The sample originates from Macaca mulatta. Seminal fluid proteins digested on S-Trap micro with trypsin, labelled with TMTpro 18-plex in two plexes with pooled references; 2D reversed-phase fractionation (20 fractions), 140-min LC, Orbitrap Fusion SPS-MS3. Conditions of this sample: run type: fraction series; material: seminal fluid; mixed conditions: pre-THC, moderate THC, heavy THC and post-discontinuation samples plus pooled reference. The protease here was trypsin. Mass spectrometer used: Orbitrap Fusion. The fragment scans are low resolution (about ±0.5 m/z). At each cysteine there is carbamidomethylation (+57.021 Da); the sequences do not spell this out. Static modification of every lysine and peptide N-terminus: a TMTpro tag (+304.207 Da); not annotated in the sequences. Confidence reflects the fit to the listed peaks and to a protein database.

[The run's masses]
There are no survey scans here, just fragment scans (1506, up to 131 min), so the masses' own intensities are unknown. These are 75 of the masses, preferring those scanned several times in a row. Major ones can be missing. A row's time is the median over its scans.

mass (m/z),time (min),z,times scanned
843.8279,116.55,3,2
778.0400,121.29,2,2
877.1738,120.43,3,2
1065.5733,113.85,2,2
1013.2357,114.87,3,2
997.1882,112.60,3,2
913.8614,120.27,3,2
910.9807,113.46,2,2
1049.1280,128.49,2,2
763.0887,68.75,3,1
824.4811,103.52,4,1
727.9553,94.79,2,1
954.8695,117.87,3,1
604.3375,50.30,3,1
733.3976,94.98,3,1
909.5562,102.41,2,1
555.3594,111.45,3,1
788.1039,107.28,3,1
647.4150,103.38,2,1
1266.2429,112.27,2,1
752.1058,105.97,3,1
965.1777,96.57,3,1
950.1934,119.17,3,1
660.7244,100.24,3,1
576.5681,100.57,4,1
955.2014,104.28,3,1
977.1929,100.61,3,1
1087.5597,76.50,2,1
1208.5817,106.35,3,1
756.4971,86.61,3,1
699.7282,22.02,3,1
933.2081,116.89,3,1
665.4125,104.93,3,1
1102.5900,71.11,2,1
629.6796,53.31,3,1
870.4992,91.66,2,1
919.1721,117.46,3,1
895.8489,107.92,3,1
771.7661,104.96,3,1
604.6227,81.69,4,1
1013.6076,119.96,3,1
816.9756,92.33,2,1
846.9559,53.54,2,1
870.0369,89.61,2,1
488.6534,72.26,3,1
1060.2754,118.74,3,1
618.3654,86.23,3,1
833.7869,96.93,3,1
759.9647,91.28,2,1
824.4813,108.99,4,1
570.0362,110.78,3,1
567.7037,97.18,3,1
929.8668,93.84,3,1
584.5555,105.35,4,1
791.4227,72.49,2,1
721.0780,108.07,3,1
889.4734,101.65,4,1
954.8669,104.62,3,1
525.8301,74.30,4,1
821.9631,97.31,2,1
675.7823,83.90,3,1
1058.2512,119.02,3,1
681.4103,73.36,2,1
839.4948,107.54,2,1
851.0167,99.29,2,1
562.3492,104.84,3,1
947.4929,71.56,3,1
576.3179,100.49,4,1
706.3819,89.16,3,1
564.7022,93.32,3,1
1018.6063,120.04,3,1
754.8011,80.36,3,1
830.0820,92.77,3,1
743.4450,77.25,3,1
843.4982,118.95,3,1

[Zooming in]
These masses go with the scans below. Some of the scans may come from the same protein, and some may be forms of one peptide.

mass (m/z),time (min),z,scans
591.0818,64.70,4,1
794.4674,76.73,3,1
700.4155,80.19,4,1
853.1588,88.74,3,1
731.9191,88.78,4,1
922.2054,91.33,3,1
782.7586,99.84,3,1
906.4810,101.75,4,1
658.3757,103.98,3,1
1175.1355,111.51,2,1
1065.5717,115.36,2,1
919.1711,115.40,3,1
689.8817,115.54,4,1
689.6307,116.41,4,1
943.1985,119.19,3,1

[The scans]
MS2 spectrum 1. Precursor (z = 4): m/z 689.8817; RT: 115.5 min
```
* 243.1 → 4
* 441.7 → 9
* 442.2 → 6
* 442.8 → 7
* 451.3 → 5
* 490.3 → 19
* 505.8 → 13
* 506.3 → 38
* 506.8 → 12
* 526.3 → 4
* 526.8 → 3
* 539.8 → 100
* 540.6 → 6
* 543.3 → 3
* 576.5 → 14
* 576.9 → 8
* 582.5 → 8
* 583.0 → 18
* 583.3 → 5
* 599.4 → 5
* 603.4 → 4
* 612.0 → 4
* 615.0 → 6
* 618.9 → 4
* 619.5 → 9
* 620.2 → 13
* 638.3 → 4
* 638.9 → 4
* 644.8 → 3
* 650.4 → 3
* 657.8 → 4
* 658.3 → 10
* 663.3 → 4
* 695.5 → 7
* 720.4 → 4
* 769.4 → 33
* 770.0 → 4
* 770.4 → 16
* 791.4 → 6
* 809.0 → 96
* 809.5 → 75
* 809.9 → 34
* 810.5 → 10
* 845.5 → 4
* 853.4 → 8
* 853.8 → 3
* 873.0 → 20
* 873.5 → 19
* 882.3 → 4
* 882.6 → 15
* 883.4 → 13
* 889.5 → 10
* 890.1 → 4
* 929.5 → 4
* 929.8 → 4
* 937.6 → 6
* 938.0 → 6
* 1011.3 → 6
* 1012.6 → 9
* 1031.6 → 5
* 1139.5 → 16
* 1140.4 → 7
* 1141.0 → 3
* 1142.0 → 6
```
Matched peaks: 451.3: y1, 695.5: y3, 490.3: y5^2+, 809.0: y11^2+, 539.8: y11^3+, 873.0: y12^2+, 582.5: y12^3+, 937.6: y13^2+, 638.3: b2, 769.4: b3, 882.6: b4, 441.7: b4^2+, 506.3: b5^2+, 1139.5: b6, 1140.4: b6 M+1
Plausible peptides:
1. WFMLEQPEIQVAHFPFK at M+1	0.95

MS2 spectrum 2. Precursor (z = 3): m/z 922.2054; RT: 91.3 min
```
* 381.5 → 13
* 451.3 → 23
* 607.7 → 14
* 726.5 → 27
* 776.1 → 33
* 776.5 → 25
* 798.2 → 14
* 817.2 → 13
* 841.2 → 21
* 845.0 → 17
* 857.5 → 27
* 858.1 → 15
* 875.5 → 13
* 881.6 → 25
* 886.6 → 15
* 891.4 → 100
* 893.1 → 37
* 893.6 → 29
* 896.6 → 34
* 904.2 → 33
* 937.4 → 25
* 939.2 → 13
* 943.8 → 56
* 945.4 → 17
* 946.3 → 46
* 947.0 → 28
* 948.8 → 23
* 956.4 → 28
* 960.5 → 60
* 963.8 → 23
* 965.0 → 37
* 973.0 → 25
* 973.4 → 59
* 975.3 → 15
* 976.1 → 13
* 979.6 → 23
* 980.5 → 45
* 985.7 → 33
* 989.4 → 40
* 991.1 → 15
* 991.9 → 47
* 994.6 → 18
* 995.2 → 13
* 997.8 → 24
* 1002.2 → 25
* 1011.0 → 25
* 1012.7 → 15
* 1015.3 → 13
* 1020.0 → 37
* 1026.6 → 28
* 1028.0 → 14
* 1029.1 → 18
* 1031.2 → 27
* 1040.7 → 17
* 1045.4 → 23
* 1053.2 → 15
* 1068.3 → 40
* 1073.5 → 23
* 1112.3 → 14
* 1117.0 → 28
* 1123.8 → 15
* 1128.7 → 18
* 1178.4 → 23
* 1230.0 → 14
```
Matched peaks: 451.3: y1, 980.5: y6, 607.7: y8^2+, 726.5: b7^2+, 776.1: b8^2+, 857.5: b9^2+, 893.1: b10^2+, 979.6: b3-H2O
Plausible peptides:
1. KYPLLLDVYAGPCSQK	0.85

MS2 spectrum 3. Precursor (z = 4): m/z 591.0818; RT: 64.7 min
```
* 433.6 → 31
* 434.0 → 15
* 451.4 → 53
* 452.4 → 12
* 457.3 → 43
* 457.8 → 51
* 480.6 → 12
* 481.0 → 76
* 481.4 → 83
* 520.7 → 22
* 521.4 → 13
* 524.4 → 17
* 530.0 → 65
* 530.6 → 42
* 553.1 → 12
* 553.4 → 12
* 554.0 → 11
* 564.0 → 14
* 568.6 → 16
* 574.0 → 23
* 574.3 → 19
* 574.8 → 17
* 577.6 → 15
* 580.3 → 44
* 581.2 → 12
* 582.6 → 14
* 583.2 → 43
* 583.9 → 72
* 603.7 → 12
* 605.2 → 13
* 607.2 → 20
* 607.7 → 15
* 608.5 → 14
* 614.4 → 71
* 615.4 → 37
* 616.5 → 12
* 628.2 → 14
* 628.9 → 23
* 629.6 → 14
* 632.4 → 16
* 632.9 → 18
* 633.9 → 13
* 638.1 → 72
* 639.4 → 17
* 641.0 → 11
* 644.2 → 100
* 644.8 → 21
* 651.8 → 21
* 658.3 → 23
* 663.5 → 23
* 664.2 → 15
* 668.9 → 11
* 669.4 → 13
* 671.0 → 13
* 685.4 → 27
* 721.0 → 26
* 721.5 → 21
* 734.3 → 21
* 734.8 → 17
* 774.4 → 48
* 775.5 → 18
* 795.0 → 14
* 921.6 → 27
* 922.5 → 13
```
Matched peaks: 451.4: y1, 614.4: y2, 774.4: y3, 921.6: y4, 685.4: b6^2+, 457.3: b6^3+, 721.0: b7^2+, 481.0: b7^3+, 530.0: b8^3+, 583.2: y9^3+ or b9^3+, 775.5: y3 M+1, 922.5: y4 M+1
Plausible peptides:
1. FYKHNAAFCYK	0.99

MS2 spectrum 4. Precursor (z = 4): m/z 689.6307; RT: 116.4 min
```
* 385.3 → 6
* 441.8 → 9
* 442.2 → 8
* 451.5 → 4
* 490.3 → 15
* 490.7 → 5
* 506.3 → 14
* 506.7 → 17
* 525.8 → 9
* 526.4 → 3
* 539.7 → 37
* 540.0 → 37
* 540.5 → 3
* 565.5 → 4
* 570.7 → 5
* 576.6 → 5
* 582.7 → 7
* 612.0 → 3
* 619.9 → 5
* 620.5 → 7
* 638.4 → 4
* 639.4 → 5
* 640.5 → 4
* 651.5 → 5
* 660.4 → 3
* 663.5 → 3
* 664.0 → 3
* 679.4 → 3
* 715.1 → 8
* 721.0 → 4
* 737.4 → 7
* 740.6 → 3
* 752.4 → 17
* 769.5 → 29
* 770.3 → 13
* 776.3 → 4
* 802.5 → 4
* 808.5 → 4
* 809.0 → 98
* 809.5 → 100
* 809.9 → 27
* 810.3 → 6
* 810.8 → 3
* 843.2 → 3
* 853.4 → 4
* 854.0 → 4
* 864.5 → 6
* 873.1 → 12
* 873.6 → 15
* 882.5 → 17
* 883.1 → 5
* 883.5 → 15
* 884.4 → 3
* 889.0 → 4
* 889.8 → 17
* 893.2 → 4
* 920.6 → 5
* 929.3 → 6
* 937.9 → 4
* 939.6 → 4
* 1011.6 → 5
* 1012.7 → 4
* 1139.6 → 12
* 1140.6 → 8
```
Matched peaks: 490.3: y5^2+, 525.8: y6^2+, 639.4: y8^2+, 809.5: y11^2+, 540.0: y11^3+, 873.1: y12^2+, 638.4: b2, 769.5: b3, 882.5: b4, 441.8: b4^2+, 1011.6: b5, 506.3: b5^2+, 1139.6: b6, 770.3: b3 M+1, 1012.7: b5 M+1, 1140.6: b6 M+1
Plausible peptides:
1. WFMLEQPEIQVAHFPFK	0.99

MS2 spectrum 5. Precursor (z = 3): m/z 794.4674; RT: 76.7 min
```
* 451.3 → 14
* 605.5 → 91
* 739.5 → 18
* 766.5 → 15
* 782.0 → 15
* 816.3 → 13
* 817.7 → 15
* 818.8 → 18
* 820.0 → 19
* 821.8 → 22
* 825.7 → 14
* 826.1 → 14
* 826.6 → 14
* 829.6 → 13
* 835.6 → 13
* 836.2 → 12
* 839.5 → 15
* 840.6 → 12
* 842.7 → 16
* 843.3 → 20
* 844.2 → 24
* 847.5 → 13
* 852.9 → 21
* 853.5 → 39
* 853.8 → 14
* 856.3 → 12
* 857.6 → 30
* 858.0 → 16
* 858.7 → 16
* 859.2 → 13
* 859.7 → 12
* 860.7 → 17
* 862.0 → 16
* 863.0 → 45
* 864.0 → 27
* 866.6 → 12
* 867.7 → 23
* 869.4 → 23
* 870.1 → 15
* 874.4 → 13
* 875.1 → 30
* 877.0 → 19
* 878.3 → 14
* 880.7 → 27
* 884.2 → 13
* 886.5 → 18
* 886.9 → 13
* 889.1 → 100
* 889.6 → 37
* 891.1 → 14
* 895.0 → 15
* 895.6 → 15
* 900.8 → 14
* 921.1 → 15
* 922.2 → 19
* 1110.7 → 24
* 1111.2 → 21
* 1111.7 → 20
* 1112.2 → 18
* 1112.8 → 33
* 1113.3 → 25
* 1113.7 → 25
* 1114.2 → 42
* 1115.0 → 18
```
Matched peaks: 451.3: y1, 605.5: y3, 857.6: y9^2+, 739.5: b4, 889.1: b9^2+
Plausible peptides:
1. SYLAWYQQKPGK	0.30

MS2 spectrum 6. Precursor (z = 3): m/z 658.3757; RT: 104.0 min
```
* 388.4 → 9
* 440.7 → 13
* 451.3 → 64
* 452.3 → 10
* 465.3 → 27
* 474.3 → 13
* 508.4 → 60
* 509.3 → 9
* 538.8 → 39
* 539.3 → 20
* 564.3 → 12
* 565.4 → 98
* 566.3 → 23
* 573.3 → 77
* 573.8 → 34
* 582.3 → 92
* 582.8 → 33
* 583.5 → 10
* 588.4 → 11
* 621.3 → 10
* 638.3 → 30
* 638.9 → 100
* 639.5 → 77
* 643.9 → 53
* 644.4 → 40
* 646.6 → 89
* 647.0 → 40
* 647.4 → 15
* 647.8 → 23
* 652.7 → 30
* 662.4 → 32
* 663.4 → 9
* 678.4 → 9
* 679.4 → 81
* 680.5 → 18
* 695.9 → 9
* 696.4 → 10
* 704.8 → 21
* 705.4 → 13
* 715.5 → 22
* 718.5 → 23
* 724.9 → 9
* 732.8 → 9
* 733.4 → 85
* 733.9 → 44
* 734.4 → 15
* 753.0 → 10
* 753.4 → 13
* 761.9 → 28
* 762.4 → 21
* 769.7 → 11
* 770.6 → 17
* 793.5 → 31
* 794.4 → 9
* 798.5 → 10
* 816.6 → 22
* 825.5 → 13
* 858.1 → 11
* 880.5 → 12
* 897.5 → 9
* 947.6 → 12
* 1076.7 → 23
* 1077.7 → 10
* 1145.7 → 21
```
Matched peaks: 451.3: y1, 508.4: y2, 565.4: y3, 679.4: y4, 897.5: y6, 644.4: b3, 715.5: b4, 816.6: b5, 947.6: b6, 474.3: b6^2+, 1076.7: b7, 538.8: b7^2+, 582.3: b8^2+, 704.8: b10^2+, 733.4: b11^2+, 761.9: b12^2+, 880.5: y6-NH3, 798.5: b5-H2O, 465.3: b6-H2O^2+, 1145.7: b8-H2O, 573.3: b8-H2O^2+, 638.9: b9-H2O^2+, 695.9: b10-H2O^2+, 753.0: b12-H2O^2+, 652.7: p-H2O^3+, 452.3: y1 M+1, 509.3: y2 M+1, 566.3: y3 M+1, 680.5: y4 M+1, 1077.7: b7 M+1
Plausible peptides:
1. LLLATMESMNGGK	0.99

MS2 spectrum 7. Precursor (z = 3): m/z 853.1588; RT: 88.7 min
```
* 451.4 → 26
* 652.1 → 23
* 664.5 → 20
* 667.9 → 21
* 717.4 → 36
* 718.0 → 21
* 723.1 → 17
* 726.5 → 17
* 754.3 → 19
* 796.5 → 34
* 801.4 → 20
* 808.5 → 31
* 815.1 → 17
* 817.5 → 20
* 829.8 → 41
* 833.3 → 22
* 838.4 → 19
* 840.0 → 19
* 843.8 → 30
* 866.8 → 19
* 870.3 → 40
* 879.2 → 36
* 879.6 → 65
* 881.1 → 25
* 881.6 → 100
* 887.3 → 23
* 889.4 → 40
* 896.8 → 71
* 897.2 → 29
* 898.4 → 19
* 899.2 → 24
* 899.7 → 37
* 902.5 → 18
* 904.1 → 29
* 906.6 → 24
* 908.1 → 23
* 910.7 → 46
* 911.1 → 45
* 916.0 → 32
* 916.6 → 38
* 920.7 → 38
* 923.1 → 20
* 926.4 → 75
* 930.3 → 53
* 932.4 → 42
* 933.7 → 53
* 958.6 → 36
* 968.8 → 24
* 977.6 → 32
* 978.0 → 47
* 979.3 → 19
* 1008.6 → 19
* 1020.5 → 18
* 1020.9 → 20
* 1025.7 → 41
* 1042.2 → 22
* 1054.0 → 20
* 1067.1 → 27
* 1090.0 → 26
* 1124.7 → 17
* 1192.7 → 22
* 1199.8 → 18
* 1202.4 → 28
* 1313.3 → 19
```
Matched peaks: 451.4: y1, 796.5: y4, 1124.7: y7, 911.1: y12^2+, 717.4: b6^2+, 817.5: b8^2+, 881.6: b9^2+, 932.4: b10^2+, 1054.0: b12^2+, 923.1: b10-H2O^2+, 906.6: b2-NH3 or y5-H2O
Plausible peptides:
1. KWPWQVSLQTEDK	0.55

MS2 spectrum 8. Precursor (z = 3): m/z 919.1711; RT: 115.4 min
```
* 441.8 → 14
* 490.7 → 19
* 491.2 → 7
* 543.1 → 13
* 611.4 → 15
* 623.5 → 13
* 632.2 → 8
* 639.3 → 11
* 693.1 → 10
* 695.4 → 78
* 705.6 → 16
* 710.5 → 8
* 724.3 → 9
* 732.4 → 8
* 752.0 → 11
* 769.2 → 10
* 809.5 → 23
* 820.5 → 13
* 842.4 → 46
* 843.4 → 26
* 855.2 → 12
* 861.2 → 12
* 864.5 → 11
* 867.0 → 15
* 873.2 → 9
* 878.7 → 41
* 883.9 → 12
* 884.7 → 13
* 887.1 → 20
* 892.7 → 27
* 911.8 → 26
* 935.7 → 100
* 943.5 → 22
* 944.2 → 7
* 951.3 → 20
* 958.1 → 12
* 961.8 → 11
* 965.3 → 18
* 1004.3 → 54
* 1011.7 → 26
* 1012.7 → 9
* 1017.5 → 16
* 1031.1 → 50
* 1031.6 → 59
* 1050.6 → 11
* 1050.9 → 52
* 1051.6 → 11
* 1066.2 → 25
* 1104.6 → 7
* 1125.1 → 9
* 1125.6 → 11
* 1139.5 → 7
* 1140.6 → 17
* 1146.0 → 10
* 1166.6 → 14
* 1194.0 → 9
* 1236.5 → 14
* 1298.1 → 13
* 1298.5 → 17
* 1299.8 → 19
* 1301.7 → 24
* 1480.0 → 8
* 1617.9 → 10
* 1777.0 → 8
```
Same neutral mass as scan 4, at another charge. Shared peaks include that scan's b5, b6, y8^2+ and y12^2+.
Matched peaks: 695.4: y3, 842.4: y4, 1050.6: y6, 639.3: y8^2+, 873.2: y12^2+, 491.2: b1, 1011.7: b5, 1139.5: b6, 1236.5: b7, 1777.0: b12, 1031.1: b14^2+, 843.4: y4 M+1, 1012.7: b5 M+1
Plausible peptides:
1. WFMLEQPEIQVAHFPFK	0.99

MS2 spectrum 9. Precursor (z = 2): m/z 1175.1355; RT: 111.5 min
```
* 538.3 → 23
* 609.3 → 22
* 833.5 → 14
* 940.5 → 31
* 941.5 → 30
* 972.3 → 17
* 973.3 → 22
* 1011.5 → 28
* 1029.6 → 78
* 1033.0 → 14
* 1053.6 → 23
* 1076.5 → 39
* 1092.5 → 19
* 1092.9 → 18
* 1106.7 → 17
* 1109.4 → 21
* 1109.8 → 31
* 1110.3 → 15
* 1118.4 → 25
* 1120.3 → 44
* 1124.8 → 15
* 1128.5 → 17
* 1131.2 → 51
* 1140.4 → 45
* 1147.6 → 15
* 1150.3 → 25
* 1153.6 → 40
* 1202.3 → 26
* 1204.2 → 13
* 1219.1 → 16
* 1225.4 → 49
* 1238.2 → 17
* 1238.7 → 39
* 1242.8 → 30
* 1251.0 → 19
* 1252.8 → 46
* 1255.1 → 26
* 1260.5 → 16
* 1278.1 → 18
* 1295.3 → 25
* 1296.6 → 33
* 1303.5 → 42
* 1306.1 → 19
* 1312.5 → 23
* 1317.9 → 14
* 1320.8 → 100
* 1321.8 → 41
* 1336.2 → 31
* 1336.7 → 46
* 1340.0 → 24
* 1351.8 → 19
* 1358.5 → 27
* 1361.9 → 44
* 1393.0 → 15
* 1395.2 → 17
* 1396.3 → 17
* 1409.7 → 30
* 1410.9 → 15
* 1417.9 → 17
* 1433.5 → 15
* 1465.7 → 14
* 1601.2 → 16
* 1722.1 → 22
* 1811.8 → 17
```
Matched peaks: 538.3: y2, 609.3: y3, 940.5: y6, 1053.6: y7, 1320.8: y10, 1722.1: y13, 1029.6: b5, 1296.6: b8, 1409.7: b9, 1811.8: b13, 1106.7: y8-H2O, 1011.5: b5-H2O, 1321.8: y10 M+1, 1410.9: b9 M+1
Plausible peptides:
1. YCNTWPVAISMLASK	0.99

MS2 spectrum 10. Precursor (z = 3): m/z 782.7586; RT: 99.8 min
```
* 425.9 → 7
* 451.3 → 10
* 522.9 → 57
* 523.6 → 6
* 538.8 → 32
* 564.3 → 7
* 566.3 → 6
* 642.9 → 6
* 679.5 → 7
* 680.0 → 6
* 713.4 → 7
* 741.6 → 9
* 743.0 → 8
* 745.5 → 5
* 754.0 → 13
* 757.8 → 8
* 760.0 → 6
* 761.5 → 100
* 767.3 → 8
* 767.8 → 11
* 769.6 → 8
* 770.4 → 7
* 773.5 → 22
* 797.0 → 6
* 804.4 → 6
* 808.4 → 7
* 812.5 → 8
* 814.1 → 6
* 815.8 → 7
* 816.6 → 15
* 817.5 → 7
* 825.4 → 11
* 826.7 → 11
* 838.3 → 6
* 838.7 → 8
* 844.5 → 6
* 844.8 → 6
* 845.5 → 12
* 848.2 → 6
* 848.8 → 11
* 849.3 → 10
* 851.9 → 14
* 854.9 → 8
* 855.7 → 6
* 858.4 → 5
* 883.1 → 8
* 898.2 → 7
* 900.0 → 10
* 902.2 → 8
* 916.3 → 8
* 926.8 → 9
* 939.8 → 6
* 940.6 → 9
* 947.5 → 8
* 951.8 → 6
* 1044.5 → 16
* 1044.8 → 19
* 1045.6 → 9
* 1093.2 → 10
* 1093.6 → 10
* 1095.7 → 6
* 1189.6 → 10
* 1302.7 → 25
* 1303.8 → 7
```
Matched peaks: 451.3: y1, 566.3: y2, 713.4: y3, 425.9: y4^2+, 947.5: y5, 1044.5: y6, 522.9: y6^2+, 854.9: y11^2+, 538.8: b5^2+, 1189.6: b6, 1302.7: b7, 642.9: b7-H2O^2+, 808.4: b10-H2O^2+, 773.5: a3 or y10^2+, 1303.8: b7 M+1
Plausible peptides:
1. FWYQM[Oxidation]ILPPHFDK	0.99

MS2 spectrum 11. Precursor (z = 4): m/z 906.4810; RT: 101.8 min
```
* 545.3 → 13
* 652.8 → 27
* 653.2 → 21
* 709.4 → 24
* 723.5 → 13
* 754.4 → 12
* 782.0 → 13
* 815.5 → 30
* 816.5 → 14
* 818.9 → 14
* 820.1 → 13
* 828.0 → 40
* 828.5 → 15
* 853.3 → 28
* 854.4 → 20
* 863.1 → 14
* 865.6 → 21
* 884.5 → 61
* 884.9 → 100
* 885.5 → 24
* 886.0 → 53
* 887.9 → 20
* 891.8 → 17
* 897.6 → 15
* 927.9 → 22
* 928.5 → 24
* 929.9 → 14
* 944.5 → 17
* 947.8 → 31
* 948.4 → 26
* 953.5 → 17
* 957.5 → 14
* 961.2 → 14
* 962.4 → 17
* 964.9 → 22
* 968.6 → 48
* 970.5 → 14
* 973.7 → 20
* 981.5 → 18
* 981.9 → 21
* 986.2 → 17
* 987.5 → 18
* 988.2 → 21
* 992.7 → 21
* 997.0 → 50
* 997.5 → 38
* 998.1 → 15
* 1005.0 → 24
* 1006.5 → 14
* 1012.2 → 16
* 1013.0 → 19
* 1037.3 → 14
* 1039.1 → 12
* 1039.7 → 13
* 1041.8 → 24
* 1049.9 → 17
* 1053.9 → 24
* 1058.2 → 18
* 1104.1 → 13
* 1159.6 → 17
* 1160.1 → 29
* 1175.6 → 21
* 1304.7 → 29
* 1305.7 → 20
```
Matched peaks: 545.3: y4, 853.3: y7, 1304.7: y11, 815.5: y14^2+, 927.9: y16^2+, 1058.2: y18^2+, 897.6: b2, 754.4: b7^2+, 828.0: b8^2+, 884.9: b9^2+, 997.0: b11^2+, 1159.6: b14^2+, 709.4: y12^2+ or a1, 854.4: y7 M+1, 1305.7: y11 M+1
Plausible peptides:
1. KCCISYSFLPQPDLPQLIGNHWPSR at M+1	0.75

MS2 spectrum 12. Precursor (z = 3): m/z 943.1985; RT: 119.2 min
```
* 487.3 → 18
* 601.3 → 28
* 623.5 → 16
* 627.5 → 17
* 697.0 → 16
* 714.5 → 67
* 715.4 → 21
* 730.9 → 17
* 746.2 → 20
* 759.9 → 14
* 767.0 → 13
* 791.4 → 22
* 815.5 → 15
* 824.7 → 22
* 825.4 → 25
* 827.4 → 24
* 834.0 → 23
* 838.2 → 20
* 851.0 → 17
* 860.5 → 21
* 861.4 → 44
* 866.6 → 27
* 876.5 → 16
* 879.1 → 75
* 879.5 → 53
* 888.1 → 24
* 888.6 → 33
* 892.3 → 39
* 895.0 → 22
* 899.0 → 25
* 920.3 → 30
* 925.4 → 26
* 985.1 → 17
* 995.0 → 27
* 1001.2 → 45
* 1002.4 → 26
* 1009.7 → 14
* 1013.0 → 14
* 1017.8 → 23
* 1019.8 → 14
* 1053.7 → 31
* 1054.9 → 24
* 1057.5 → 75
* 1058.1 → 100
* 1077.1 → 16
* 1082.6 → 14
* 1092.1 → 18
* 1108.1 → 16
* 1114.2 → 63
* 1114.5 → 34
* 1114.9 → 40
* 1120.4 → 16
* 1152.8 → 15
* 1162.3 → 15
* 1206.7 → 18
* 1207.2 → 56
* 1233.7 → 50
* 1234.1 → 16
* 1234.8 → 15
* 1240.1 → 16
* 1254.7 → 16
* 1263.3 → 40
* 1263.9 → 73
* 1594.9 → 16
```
Matched peaks: 487.3: y4, 601.3: y5, 714.5: y6, 827.4: y7, 1053.7: y9, 1152.8: y10, 627.5: y11^2+, 1594.9: y14, 791.4: b4, 1233.7: b8, 888.1: b13^2+, 1001.2: b15^2+, 1057.5: b16^2+, 1114.2: b17^2+, 1206.7: b19^2+, 1263.3: b20^2+, 879.1: b13-H2O^2+, 1162.3: b18-H2O^2+, 715.4: y6 M+1, 1054.9: y9 M+1
Plausible peptides:
1. IPEFLSELPEDTVLLLLNAIHF	0.90

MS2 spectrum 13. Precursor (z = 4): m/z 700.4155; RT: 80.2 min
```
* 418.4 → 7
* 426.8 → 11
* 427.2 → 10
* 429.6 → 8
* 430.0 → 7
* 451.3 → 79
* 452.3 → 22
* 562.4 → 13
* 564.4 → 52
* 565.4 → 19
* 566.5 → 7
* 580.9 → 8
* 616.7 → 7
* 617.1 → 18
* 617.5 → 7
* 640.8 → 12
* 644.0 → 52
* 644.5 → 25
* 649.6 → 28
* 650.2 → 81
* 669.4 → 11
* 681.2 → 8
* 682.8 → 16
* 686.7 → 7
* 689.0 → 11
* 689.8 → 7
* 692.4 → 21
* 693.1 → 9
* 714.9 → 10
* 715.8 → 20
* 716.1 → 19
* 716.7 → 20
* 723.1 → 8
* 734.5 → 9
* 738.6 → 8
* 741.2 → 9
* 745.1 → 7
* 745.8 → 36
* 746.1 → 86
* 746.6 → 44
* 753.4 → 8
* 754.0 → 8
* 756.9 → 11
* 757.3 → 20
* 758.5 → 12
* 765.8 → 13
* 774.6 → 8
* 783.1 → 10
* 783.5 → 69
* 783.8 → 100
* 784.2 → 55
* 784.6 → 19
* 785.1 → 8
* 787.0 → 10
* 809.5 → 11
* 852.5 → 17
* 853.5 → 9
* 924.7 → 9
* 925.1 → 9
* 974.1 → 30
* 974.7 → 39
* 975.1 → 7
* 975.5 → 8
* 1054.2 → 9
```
Matched peaks: 451.3: y1, 564.4: y2, 692.4: y3, 852.5: y4, 426.8: y4^2+, 757.3: y10^2+, 418.4: b1, 644.0: b6^2+, 924.7: b11^2+, 974.1: b12^2+, 650.2: b12^3+, 1054.2: b13^2+, 746.1: b14^3+, 783.8: b15^3+, 452.3: y1 M+1, 565.4: y2 M+1, 853.5: y4 M+1
Plausible peptides:
1. LHSLVKPSVDYVCQLK	0.99

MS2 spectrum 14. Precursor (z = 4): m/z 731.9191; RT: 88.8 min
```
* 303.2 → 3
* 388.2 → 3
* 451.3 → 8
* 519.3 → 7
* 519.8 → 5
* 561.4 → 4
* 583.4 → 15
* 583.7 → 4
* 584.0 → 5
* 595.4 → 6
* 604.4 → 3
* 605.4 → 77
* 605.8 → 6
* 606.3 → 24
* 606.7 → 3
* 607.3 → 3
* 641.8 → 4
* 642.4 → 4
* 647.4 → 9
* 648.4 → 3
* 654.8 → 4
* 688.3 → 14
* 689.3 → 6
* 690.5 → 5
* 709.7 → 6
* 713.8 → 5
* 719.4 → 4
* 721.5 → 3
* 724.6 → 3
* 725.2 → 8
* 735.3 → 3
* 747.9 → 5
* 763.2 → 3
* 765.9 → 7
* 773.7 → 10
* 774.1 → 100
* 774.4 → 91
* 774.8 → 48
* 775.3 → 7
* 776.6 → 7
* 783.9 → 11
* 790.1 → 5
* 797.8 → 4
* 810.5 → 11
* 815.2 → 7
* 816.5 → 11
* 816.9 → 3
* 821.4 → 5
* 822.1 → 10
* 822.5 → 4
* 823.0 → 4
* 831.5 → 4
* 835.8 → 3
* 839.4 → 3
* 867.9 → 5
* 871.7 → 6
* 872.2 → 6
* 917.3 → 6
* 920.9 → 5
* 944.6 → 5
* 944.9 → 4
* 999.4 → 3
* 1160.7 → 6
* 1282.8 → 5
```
Matched peaks: 451.3: y1, 605.4: y3, 583.4: y5^2+, 647.4: y6^2+, 822.1: y8^2+, 1282.8: b10, 816.5: b12^2+, 944.6: b14^2+, 1160.7: b15^2+
Plausible peptides:
1. ASQGISSYLAWYQQKPGK	0.90

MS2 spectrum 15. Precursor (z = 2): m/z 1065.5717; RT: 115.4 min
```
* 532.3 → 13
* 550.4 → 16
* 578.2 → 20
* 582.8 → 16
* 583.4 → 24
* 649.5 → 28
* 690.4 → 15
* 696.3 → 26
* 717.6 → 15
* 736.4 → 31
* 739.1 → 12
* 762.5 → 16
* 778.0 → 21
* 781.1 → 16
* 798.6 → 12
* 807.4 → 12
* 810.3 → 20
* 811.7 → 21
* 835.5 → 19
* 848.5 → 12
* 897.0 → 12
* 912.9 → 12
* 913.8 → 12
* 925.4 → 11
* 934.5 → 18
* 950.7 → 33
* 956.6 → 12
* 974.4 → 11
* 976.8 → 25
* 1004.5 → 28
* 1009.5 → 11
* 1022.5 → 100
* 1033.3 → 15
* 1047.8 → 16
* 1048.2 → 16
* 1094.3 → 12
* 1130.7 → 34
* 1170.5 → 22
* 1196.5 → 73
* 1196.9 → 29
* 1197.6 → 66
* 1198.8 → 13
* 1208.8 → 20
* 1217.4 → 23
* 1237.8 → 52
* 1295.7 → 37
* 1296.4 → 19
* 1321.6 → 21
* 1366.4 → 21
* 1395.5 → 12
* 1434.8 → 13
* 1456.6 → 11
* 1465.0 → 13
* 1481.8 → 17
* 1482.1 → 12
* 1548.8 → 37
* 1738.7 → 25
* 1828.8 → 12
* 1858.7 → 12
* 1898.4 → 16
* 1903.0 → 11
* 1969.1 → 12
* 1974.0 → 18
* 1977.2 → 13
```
Matched peaks: 696.3: y5, 810.3: y6, 1196.5: y9, 1295.7: y10, 1481.8: y12, 1738.7: y15, 649.5: b4, 736.4: b5, 835.5: b6, 934.5: b7, 1434.8: b11, 1548.8: b12, 532.3: b3-H2O, 807.4: a6
Plausible peptides:
1. SGTVSVVCLLNNFYPR	0.99

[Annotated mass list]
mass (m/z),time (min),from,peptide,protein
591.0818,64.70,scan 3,FYKHNAAFCYK,SORD
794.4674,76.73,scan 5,SYLAWYQQKPGK (only a guess),"IGKV1-25, if the peptide is right"
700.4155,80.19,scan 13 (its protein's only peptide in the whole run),LHSLVKPSVDYVCQLK,LANCL1 (rests on one peptide)
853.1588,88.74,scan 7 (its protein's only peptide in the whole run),KWPWQVSLQTEDK (uncertain),"PRSS45P, if the peptide is right (rests on one peptide)"
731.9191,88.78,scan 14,ASQGISSYLAWYQQKPGK,IGKV1-25
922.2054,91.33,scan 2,KYPLLLDVYAGPCSQK,DPP4
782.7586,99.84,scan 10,FWYQM[Oxidation]ILPPHFDK,DPP4
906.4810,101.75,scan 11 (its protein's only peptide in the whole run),KCCISYSFLPQPDLPQLIGNHWPSR at M+1 (uncertain),"DEFB132, if the peptide is right (rests on one peptide)"
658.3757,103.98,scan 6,LLLATMESMNGGK,ALDH1A1
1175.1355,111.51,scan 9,YCNTWPVAISMLASK,SORD
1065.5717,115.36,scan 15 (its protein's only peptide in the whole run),SGTVSVVCLLNNFYPR,IGKC (rests on one peptide)
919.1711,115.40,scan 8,WFMLEQPEIQVAHFPFK,SERPINF2
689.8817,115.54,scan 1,WFMLEQPEIQVAHFPFK at M+1,SERPINF2
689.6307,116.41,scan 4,WFMLEQPEIQVAHFPFK,SERPINF2
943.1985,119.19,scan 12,IPEFLSELPEDTVLLLLNAIHF,SERPINF2

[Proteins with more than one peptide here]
- Scans 1, 4, 8 and 12: 2 peptides of Serpin family F member 2 (SERPINF2, F7BTD3). These scans cover residues 319-340 and 380-396 of its 594 residues.
- Scans 2 and 10: 2 peptides of Dipeptidyl peptidase 4 (DPP4, F6VRB0). These scans cover residues 524-536 and 539-554 of its 766 residues.
- Scans 3 and 9: 2 peptides of Sorbitol dehydrogenase (SORD, F6XVN0). These scans cover residues 132-142 and 300-314 of its 357 residues.